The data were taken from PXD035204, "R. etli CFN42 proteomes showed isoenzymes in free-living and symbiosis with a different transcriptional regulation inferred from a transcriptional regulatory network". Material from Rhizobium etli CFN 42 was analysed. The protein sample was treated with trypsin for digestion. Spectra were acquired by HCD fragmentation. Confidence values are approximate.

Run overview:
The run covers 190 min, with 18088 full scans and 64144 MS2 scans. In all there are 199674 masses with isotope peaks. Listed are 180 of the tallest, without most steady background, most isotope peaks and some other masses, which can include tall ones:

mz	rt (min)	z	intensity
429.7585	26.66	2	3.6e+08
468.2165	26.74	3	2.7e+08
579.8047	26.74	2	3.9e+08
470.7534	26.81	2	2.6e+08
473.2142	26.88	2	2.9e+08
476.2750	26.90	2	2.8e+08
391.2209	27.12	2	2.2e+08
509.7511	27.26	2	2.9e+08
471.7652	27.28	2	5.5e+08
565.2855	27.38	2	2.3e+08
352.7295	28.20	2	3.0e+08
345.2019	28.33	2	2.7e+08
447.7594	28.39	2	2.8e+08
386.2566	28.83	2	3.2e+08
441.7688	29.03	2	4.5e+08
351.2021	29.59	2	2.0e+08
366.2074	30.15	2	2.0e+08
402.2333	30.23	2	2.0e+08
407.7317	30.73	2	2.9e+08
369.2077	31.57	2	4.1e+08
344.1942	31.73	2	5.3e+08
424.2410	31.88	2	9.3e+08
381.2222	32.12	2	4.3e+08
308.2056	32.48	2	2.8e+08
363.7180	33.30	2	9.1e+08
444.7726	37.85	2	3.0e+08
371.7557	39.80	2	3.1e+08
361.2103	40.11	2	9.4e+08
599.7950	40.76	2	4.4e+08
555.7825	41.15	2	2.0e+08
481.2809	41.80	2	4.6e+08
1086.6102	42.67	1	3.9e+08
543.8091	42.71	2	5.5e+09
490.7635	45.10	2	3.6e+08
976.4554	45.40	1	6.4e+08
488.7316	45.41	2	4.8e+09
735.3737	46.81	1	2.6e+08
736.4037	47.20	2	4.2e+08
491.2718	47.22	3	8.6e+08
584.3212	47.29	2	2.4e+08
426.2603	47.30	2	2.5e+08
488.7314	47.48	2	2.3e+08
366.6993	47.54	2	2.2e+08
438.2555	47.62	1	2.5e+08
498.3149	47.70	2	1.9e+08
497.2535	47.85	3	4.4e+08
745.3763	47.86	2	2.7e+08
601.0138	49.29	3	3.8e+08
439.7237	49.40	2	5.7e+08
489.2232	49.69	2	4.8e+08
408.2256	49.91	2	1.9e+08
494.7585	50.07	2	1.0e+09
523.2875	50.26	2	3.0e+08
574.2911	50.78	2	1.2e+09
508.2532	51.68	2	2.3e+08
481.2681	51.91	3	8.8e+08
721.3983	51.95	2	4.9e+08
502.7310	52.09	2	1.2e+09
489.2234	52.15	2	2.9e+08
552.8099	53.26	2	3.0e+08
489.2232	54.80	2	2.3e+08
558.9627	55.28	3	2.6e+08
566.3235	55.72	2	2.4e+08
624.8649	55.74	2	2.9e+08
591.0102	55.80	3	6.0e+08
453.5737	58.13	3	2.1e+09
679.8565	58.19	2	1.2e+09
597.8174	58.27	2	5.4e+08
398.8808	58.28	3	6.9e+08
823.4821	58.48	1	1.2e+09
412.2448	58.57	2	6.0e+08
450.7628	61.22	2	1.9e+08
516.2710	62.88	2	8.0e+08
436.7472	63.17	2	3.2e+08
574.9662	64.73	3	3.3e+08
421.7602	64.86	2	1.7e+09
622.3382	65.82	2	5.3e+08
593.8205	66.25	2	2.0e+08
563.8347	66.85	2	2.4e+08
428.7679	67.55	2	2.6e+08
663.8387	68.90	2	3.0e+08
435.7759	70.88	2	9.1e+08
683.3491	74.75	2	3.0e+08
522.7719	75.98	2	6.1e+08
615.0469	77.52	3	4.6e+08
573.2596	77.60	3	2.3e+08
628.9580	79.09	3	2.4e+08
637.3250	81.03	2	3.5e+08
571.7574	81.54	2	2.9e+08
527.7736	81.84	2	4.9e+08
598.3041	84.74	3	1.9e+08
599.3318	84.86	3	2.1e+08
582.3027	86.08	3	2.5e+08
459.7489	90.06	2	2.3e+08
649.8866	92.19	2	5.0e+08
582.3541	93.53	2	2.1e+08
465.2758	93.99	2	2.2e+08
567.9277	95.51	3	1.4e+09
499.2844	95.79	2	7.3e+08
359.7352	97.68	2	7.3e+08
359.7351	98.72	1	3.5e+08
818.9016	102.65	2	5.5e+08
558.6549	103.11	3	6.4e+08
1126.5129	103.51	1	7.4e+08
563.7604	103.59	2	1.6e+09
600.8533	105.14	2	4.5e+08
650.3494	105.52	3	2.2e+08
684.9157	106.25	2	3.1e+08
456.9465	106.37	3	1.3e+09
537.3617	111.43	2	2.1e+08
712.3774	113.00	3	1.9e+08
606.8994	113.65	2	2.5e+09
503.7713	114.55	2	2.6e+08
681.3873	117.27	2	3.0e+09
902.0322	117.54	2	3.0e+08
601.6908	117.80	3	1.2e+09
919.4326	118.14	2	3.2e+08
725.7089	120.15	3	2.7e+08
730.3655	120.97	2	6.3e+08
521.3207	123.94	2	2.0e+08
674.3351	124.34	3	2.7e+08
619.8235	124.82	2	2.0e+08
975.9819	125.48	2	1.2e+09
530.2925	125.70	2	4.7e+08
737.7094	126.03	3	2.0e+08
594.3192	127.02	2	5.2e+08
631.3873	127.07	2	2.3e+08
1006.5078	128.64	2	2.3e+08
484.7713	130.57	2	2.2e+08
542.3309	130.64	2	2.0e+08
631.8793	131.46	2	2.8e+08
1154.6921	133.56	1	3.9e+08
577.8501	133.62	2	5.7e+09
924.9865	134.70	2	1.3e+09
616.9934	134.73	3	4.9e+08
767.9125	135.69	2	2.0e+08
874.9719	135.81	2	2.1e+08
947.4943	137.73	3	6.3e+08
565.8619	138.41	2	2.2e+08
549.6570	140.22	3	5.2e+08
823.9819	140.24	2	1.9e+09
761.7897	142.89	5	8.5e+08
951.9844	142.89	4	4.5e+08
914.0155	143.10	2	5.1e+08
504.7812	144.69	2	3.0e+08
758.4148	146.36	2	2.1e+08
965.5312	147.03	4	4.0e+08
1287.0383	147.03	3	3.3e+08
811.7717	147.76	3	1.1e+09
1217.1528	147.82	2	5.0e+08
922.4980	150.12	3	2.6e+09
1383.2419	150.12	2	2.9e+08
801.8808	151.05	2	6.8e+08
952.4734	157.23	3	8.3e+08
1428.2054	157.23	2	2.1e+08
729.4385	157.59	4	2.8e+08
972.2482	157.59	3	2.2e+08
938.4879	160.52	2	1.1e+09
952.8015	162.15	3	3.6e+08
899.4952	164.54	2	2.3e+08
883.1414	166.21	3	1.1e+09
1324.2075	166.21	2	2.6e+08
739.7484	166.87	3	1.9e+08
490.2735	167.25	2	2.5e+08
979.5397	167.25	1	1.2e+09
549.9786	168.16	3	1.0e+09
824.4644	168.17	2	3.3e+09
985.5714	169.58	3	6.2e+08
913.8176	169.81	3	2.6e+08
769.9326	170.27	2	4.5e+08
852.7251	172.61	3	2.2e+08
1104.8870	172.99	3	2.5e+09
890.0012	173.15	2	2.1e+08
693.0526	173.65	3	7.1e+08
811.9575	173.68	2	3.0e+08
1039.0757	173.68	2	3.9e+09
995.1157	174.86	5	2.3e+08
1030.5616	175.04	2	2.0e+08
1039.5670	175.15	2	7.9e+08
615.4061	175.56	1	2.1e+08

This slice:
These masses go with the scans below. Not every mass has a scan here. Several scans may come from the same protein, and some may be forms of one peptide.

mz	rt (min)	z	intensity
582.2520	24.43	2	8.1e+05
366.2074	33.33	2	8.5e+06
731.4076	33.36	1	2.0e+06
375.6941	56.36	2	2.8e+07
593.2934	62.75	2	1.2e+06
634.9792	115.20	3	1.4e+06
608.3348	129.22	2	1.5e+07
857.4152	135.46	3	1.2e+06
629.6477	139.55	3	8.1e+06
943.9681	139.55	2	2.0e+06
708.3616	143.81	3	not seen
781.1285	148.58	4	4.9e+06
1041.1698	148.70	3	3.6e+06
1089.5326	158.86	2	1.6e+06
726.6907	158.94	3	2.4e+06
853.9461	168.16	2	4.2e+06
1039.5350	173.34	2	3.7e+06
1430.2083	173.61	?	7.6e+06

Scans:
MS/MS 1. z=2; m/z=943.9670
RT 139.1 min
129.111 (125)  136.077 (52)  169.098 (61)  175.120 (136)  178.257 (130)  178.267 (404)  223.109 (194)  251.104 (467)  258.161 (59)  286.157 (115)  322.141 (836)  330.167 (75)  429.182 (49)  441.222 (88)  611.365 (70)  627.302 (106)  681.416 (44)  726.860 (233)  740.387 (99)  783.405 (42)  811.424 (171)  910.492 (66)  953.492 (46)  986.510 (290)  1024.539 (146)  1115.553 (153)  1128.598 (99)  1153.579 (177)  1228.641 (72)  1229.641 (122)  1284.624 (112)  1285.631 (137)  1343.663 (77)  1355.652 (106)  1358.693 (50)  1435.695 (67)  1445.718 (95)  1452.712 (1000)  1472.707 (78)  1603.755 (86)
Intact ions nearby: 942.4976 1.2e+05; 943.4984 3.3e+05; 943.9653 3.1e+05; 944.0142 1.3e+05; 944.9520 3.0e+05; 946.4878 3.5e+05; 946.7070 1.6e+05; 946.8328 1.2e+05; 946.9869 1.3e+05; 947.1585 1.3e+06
What it could be:
* SYALPAMENVALWHER | 99%
Source protein: Adenylosuccinate lyase (purB, Q2K7Y3)
Ion assignments:
mz,ion
175.120,y1
441.222,y3
627.302,y4
740.387,y5
811.424,y6
910.492,y7
1024.539,y8
1153.579,y9
1284.624,y10
1355.652,y11
1452.712,y12
726.860,y12++
783.405,y13++
251.104,b2
322.141,b3
1435.695,y12-NH3
223.109,a2
169.098,int(PA)
429.182,int(PAME)
136.077,Y immonium
1285.631,y10 13C

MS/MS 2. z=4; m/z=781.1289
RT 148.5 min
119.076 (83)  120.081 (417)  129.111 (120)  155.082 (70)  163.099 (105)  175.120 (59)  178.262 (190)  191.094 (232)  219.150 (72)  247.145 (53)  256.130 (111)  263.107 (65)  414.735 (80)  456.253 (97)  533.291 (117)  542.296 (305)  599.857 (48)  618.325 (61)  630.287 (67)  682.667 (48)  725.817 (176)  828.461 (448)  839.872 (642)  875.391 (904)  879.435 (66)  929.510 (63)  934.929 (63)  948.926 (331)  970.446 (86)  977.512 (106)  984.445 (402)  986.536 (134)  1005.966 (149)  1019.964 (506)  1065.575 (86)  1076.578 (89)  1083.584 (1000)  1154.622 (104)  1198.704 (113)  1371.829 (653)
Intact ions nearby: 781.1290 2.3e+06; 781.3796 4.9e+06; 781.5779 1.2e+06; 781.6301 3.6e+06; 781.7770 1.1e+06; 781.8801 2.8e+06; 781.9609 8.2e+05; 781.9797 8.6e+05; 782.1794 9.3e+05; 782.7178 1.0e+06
What it could be:
* RDATADDEDRFSAIDAFAAPGTPLNESLR | 90%
Source protein: Translocase transmembrane protein (RHE_CH00008, Q2KE94)
Ion assignments:
mz,ion
175.120,y1
618.325,y5
828.461,y7
414.735,y7++
929.510,y8
986.536,y9
1083.584,y10
542.296,y10++
1154.622,y11
630.287,b6
725.817,b13++
839.872,b15++
875.391,b16++
948.926,b17++
984.445,b18++
1019.964,b19++
456.253,y8-H2O++
1065.575,y10-H2O
533.291,y10-H2O++
155.082,int(PG)
256.130,int(PGT)
120.081,F immonium

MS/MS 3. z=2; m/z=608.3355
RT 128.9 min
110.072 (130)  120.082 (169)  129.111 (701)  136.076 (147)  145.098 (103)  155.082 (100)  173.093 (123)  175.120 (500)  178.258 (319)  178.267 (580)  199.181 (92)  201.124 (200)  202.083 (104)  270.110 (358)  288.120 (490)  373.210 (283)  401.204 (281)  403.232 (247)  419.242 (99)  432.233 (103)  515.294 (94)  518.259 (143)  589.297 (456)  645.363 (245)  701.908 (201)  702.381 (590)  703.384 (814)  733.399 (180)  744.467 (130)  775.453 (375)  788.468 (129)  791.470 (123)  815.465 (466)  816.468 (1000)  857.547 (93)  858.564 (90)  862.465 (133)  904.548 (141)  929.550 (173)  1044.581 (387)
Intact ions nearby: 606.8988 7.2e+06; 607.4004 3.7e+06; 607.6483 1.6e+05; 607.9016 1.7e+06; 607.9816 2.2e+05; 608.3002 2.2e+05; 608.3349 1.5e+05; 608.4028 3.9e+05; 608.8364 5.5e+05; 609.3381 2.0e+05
What it could be:
* ATDILIADLDR | 50%
* ATDILIADIDR | 50%
Source protein: Adenylosuccinate lyase (purB, Q2K7Y3)
Ion assignments under the best match:
mz,ion
175.120,y1
403.232,y3
518.259,y4
589.297,y5
702.381,y6
815.465,y7
173.093,b2
288.120,b3
401.204,b4
155.082,b2-H2O
270.110,b3-H2O
145.098,a2
373.210,a4

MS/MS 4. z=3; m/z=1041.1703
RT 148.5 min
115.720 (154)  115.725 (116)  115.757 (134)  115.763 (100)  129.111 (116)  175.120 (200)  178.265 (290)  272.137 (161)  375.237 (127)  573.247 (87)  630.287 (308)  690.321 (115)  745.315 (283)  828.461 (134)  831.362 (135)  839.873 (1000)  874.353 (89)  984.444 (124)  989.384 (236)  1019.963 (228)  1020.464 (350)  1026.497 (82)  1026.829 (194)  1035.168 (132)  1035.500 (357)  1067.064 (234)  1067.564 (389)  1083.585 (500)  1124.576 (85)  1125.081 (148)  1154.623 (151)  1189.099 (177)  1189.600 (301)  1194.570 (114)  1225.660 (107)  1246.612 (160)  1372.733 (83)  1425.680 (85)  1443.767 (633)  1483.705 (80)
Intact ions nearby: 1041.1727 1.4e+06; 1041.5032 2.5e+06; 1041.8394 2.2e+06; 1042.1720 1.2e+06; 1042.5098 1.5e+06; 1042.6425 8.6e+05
Same neutral mass as scan 2, at another charge and at about the same time. Shared peaks include scan 2's b6, b15++, b18++, b19++, y1, y7, y10 and y11.
What it could be:
* RDATADDEDRFSAIDAFAAPGTPLNESLR | 99%
Source protein: Translocase transmembrane protein (RHE_CH00008, Q2KE94)
Ion assignments:
mz,ion
175.120,y1
375.237,y3
828.461,y7
1083.585,y10
1154.623,y11
1225.660,y12
1372.733,y13
1443.767,y14
1067.064,y20++
1124.576,y21++
1189.099,y22++
1246.612,y23++
1425.680,y27++
272.137,b2
630.287,b6
745.315,b7
874.353,b8
989.384,b9
573.247,b10++
839.873,b15++
984.444,b18++
1019.963,b19++
831.362,b15-NH3++
1035.168,parent-H2O+++
1035.500,parent-NH3+++
1020.464,b19++ 13C
1067.564,y20++ 13C
1125.081,y21++ 13C
1189.600,y22++ 13C

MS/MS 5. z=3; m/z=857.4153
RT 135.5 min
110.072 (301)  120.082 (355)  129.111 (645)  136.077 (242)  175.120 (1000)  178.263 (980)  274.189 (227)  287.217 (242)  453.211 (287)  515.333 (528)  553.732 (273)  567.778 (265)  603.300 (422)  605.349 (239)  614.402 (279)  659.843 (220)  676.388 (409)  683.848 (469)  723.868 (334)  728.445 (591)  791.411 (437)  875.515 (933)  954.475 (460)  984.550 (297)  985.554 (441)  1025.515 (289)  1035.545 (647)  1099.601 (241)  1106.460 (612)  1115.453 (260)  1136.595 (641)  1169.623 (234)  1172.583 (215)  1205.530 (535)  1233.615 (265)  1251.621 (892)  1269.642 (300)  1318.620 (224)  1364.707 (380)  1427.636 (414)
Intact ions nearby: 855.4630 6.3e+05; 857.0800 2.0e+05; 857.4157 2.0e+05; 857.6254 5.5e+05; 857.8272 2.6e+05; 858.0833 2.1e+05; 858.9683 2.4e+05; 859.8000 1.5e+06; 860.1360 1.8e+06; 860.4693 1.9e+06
What it could be:
* FVHQGM[+15.9949]TSSDVLDTC[+57.0215]FNVQLVR picked at isotope +1 | 99%
Source protein: Adenylosuccinate lyase (purB, Q2K7Y3)
Ion assignments:
mz,ion
175.120,y1
274.189,y2
515.333,y4
614.402,y5
728.445,y6
875.515,y7
1035.545,y8
1136.595,y9
1251.621,y10
1364.707,y11
1106.460,b10
553.732,b10++
1205.530,b11
1318.620,b12
1233.615,y10-H2O
110.072,H immonium
120.082,F immonium

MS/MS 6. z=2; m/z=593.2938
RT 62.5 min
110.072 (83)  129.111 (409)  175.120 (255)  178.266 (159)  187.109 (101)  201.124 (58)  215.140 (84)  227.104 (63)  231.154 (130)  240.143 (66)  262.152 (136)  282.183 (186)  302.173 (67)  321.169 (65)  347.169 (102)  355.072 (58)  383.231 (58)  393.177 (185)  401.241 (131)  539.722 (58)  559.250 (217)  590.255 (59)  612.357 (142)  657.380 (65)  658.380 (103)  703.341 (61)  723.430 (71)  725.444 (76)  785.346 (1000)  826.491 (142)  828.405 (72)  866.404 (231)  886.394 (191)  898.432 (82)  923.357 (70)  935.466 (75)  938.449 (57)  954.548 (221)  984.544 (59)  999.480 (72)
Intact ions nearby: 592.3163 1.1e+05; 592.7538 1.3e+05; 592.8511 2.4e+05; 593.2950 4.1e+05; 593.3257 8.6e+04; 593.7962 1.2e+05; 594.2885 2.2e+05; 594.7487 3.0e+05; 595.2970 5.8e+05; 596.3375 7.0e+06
What it could be:
* VSLTPEPN[+0.9840]GDR | 98%
Source protein: 4-hydroxy-3-methylbut-2-en-1-yl diphosphate synthase (flavodoxin) (ispG, Q2K333)
Ion assignments:
mz,ion
175.120,y1
347.169,y3
559.250,y5
785.346,y7
393.177,y7++
886.394,y8
999.480,y9
187.109,b2
401.241,b4
282.183,b3-H2O
383.231,b4-H2O
201.124,int(SL)
215.140,int(LT)
227.104,int(PE)
302.173,int(SLT)

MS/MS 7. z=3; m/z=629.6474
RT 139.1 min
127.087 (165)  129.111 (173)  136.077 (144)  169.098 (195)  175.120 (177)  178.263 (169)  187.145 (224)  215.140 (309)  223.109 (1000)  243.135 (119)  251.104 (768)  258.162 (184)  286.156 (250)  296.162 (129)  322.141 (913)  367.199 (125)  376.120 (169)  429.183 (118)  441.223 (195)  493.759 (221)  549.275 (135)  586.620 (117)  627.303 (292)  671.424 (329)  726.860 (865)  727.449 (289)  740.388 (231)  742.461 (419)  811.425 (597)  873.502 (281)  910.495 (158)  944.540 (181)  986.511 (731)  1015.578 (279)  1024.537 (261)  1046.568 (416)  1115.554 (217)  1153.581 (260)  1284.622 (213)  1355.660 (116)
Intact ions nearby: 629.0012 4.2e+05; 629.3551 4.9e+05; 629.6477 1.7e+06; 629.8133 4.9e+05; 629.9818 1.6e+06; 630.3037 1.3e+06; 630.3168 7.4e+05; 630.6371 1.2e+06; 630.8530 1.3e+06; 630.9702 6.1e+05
Same neutral mass as scan 1, in a different charge state and at about the same time. Recurring here: scan 1's y5, y6, y7, y8, y9, y10, y11 and y12++.
What it could be:
* SYALPAMENVALWHER | 99%
Source protein: Adenylosuccinate lyase (purB, Q2K7Y3)
Ion assignments:
mz,ion
175.120,y1
441.223,y3
627.303,y4
740.388,y5
811.425,y6
910.495,y7
1024.537,y8
1153.581,y9
1284.622,y10
1355.660,y11
726.860,y12++
251.104,b2
322.141,b3
223.109,a2
169.098,int(PA)
429.183,int(PAME)
136.077,Y immonium

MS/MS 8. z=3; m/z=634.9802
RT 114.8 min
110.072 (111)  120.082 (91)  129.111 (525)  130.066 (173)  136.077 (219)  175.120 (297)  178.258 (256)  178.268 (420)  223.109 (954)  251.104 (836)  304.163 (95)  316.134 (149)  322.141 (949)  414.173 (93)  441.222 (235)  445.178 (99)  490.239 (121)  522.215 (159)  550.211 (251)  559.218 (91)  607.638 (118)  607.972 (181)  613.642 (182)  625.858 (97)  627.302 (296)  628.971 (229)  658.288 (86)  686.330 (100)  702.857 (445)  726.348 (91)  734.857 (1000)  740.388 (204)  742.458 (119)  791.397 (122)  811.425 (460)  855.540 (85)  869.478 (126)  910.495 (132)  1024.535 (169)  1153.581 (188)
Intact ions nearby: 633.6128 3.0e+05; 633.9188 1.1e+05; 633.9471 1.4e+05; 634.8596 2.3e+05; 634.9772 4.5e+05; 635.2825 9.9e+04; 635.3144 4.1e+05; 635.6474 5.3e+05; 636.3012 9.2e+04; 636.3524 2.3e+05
Against scan 7, this peptide measures about 16.00 Da heavier. The peaks in common include scan 7's y1, y3, y4, y5, y6, y7, y8 and y9. Shifted by that mass, divided by the ion's charge: that scan's y12++ to 734.857.
What it could be:
* SYALPAM[+15.9949]ENVALWHER | 99%
Source protein: Adenylosuccinate lyase (purB, Q2K7Y3)
Ion assignments:
mz,ion
175.120,y1
304.163,y2
441.222,y3
627.302,y4
740.388,y5
811.425,y6
910.495,y7
1024.535,y8
1153.581,y9
686.330,y11++
734.857,y12++
791.397,y13++
251.104,b2
322.141,b3
702.857,y12-CH4SO++
726.348,y12-NH3++
223.109,a2
628.971,parent-H2O+++
316.134,int(PAM[+15.9949])
445.178,int(PAM[+15.9949]E)
559.218,int(PAM[+15.9949]EN)
658.288,int(PAM[+15.9949]ENV)
110.072,H immonium
136.077,Y immonium

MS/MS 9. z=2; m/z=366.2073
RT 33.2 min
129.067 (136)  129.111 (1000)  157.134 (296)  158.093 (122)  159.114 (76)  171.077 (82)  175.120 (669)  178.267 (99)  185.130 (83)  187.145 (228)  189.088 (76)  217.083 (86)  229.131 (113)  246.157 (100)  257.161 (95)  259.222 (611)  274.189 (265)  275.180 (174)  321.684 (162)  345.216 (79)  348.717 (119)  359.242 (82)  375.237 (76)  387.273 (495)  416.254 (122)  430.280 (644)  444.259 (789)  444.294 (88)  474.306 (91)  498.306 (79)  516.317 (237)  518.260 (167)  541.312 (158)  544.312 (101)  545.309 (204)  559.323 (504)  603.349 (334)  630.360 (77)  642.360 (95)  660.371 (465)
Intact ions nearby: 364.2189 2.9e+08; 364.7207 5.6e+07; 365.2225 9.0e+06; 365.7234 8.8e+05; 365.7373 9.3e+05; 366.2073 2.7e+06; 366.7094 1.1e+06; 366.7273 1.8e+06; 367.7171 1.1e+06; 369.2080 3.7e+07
What it could be:
* AGSELVR | 99%
Source protein: 4-hydroxy-3-methylbut-2-en-1-yl diphosphate synthase (flavodoxin) (ispG, Q2K333)
Ion assignments:
mz,ion
175.120,y1
274.189,y2
387.273,y3
516.317,y4
603.349,y5
660.371,y6
129.067,b2
158.093,y1-NH3
257.161,y2-NH3
498.306,y4-H2O
642.360,y6-H2O
321.684,y6-H2O++

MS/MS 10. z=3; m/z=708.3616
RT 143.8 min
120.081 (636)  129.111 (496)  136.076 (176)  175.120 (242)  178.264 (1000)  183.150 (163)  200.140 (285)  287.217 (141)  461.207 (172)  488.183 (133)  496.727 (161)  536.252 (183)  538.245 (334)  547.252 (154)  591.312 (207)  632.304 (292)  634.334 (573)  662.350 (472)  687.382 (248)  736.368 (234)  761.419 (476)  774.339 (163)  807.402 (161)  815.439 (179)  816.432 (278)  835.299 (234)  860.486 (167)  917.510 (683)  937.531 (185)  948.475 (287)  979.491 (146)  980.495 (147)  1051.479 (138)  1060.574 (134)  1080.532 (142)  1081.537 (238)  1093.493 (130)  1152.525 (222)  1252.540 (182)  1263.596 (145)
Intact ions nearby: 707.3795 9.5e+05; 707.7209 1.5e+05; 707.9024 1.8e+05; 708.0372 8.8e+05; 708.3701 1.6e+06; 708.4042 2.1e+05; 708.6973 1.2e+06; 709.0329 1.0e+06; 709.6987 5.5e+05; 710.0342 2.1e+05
What it could be:
* DRHAMYFATLGVVASSIER | 99%
Source protein: Adenylosuccinate lyase (purB, Q2K7Y3)
Ion assignments:
mz,ion
175.120,y1
591.312,y5
662.350,y6
761.419,y7
860.486,y8
917.510,y9
774.339,b6
461.207,b7++
496.727,b8++
1093.493,b9
547.252,b9++
1263.596,b11
632.304,b11++
538.245,b9-H2O++
120.081,F immonium
136.076,Y immonium

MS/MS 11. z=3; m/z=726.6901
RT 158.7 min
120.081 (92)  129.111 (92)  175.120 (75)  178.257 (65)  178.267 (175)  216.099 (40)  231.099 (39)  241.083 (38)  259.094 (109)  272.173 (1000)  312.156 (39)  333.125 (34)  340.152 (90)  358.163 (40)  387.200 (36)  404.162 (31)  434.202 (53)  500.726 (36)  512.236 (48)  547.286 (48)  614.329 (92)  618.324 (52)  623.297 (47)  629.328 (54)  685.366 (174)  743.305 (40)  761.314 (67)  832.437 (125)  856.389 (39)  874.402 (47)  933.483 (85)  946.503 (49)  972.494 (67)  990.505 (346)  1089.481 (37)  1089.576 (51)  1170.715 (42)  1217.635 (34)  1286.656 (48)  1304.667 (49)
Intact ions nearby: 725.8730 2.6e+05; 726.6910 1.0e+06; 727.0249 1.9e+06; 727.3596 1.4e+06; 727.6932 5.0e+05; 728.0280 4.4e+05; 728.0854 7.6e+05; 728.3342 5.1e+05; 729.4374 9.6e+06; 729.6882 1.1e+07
What it could be:
* EEVATC[+57.0215]AISGAVGTFANIDPR | 99%
Source protein: Adenylosuccinate lyase (purB, Q2K7Y3)
Ion assignments:
mz,ion
175.120,y1
272.173,y2
387.200,y3
614.329,y5
685.366,y6
832.437,y7
933.483,y8
990.505,y9
1089.576,y10
1217.635,y12
1304.667,y13
259.094,b2
358.163,b3
761.314,b7
874.402,b8
972.494,y9-H2O
1286.656,y13-H2O
241.083,b2-H2O
340.152,b3-H2O
512.236,b5-H2O
743.305,b7-H2O
856.389,b8-H2O
231.099,a2
216.099,int(SGA)
333.125,int(ATC[+57.0215])
404.162,int(ATC[+57.0215]A)
120.081,F immonium

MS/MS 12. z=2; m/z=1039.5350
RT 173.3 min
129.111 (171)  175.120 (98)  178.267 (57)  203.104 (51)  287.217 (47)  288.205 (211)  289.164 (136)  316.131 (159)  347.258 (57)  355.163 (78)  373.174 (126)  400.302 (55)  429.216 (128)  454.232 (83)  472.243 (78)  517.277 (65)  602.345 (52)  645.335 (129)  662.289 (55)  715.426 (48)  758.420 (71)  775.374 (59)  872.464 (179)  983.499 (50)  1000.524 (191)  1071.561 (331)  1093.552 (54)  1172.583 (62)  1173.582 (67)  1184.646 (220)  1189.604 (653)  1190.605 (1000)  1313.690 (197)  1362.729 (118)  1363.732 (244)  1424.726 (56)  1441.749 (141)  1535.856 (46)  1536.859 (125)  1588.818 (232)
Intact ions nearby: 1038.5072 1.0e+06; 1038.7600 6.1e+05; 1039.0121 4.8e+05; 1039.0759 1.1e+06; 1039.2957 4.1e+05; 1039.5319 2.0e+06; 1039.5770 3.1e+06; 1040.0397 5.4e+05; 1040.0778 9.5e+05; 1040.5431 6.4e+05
What it could be:
* TTSTVFQELAQNIQNDIR | 99%
Source protein: 4-hydroxy-3-methylbut-2-en-1-yl diphosphate synthase (flavodoxin) (ispG, Q2K333)
Ion assignments:
mz,ion
175.120,y1
288.205,y2
517.277,y4
645.335,y5
758.420,y6
872.464,y7
1000.524,y8
1071.561,y9
1184.646,y10
1313.690,y11
1441.749,y12
1588.818,y13
203.104,b2
983.499,y8-NH3
1424.726,y12-NH3
373.174,b4-H2O
472.243,b5-H2O

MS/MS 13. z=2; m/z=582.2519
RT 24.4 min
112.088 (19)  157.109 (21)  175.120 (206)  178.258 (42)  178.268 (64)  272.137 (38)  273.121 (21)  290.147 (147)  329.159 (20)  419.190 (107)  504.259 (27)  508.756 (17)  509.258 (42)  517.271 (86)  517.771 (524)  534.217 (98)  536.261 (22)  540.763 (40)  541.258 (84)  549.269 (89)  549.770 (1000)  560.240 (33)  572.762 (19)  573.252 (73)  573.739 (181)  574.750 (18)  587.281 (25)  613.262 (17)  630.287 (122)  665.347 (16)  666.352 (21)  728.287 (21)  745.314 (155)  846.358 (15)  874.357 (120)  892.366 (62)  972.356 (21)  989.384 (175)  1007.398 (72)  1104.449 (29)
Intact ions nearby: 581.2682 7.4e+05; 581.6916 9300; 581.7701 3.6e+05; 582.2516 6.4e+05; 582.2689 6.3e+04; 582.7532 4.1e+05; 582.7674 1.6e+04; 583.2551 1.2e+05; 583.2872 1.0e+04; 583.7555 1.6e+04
Relative to scan 4, the neutral mass is about 1958.00 Da lighter. Recurring here: that scan's b2, b6, b7, b8, b9 and y1.
What it could be:
* RDATADDEDR | 99%
Source protein: Translocase transmembrane protein (RHE_CH00008, Q2KE94)
Ion assignments:
mz,ion
175.120,y1
290.147,y2
419.190,y3
534.217,y4
892.366,y8
1007.398,y9
272.137,b2
630.287,b6
745.314,b7
874.357,b8
989.384,b9
157.109,y1-H2O
273.121,y2-NH3
613.262,b6-NH3
728.287,b7-NH3
972.356,b9-NH3
846.358,a8
573.252,parent-H2O++
573.739,parent-NH3++
112.088,R-NH3 immonium

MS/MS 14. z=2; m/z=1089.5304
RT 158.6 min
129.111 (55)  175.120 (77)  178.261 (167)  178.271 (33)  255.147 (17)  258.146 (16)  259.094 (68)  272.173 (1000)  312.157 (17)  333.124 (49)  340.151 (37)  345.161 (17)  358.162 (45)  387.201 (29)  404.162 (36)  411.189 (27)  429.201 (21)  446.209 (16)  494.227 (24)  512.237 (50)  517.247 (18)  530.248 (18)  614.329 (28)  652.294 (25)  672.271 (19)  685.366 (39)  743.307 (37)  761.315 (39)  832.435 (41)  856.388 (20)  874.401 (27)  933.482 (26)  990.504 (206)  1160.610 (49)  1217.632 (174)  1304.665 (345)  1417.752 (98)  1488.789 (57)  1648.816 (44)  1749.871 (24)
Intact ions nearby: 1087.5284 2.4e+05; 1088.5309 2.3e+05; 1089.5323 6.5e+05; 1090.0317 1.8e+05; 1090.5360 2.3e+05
The same neutral mass as scan 11, at another charge and at about the same time. Shared peaks include scan 11's y3, y5, y6, y7, y8, y9, y12 and y13.
What it could be:
* EEVATC[+57.0215]AISGAVGTFANIDPR | 99%
Source protein: Adenylosuccinate lyase (purB, Q2K7Y3)
Ion assignments:
mz,ion
175.120,y1
272.173,y2
387.201,y3
614.329,y5
685.366,y6
832.435,y7
933.482,y8
990.504,y9
1160.610,y11
1217.632,y12
1304.665,y13
1417.752,y14
1488.789,y15
1648.816,y16
1749.871,y17
259.094,b2
358.162,b3
429.201,b4
530.248,b5
761.315,b7
874.401,b8
255.147,y2-NH3
340.151,b3-H2O
411.189,b4-H2O
512.237,b5-H2O
672.271,b6-H2O
743.307,b7-H2O
856.388,b8-H2O
258.146,int(ISG)
333.124,int(ATC[+57.0215])
345.161,int(C[+57.0215]AI)
404.162,int(ATC[+57.0215]A)
446.209,int(TC[+57.0215]AI)

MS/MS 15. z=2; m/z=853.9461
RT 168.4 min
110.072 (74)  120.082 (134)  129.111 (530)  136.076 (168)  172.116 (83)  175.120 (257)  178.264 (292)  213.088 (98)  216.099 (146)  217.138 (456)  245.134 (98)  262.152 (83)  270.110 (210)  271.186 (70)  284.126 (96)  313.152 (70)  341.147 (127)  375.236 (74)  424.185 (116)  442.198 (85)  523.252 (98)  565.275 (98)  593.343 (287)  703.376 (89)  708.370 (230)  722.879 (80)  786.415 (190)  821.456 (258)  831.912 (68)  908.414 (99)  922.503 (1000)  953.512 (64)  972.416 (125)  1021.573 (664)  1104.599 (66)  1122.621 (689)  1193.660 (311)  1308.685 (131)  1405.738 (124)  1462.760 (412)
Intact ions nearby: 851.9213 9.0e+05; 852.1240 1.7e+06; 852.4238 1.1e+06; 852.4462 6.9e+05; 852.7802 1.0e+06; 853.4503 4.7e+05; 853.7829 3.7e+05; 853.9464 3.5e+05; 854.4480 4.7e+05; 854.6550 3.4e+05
What it could be:
* MIGPDATVTLDFALSR | 99%
Source protein: Adenylosuccinate lyase (purB, Q2K7Y3)
Ion assignments:
mz,ion
175.120,y1
262.152,y2
375.236,y3
593.343,y5
708.370,y6
821.456,y7
922.503,y8
1021.573,y9
1122.621,y10
1193.660,y11
1308.685,y12
1405.738,y13
703.376,y13++
1462.760,y14
245.134,b2
722.879,y14-H2O++
217.138,a2
213.088,int(PD)
270.110,int(GPD)
284.126,int(PDA)
341.147,int(GPDA)
120.082,F immonium

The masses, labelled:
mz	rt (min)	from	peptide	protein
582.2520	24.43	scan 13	RDATADDEDR	Translocase transmembrane protein (Q2KE94)
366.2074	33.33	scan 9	AGSELVR	ispG
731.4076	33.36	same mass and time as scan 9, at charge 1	AGSELVR	ispG
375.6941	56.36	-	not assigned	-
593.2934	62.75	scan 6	VSLTPEPN[+0.9840]GDR	ispG
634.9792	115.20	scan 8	SYALPAM[+15.9949]ENVALWHER	purB
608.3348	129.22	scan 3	ATDILIADLDR (I or L uncertain)	purB
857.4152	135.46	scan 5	FVHQGM[+15.9949]TSSDVLDTC[+57.0215]FNVQLVR picked at isotope +1	purB
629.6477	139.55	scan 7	SYALPAMENVALWHER	purB
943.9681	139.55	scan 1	SYALPAMENVALWHER	purB
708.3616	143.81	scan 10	DRHAMYFATLGVVASSIER	purB
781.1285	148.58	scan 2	RDATADDEDRFSAIDAFAAPGTPLNESLR	Translocase transmembrane protein (Q2KE94)
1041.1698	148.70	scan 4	RDATADDEDRFSAIDAFAAPGTPLNESLR	Translocase transmembrane protein (Q2KE94)
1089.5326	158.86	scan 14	EEVATC[+57.0215]AISGAVGTFANIDPR	purB
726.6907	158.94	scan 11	EEVATC[+57.0215]AISGAVGTFANIDPR	purB
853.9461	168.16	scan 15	MIGPDATVTLDFALSR	purB
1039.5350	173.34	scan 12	TTSTVFQELAQNIQNDIR	ispG
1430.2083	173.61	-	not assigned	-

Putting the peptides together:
- Scans 1, 3, 5, 7, 8, 10, 11, 14 and 15: 6 peptides of Adenylosuccinate lyase (purB, Q2K7Y3). These scans cover residues 90-122, 176-196, 220-238, 289-304 and 314-329 of its 435 residues.
- Scans 2, 4 and 13: 2 peptides of Translocase transmembrane protein (RHE_CH00008, Q2KE94). These scans cover residues 62-90 of its 234 residues.
- Scans 6, 9 and 12: 3 peptides of 4-hydroxy-3-methylbut-2-en-1-yl diphosphate synthase (flavodoxin) (ispG, Q2K333). These scans cover residues 57-63, 268-278 and 310-327 of its 416 residues.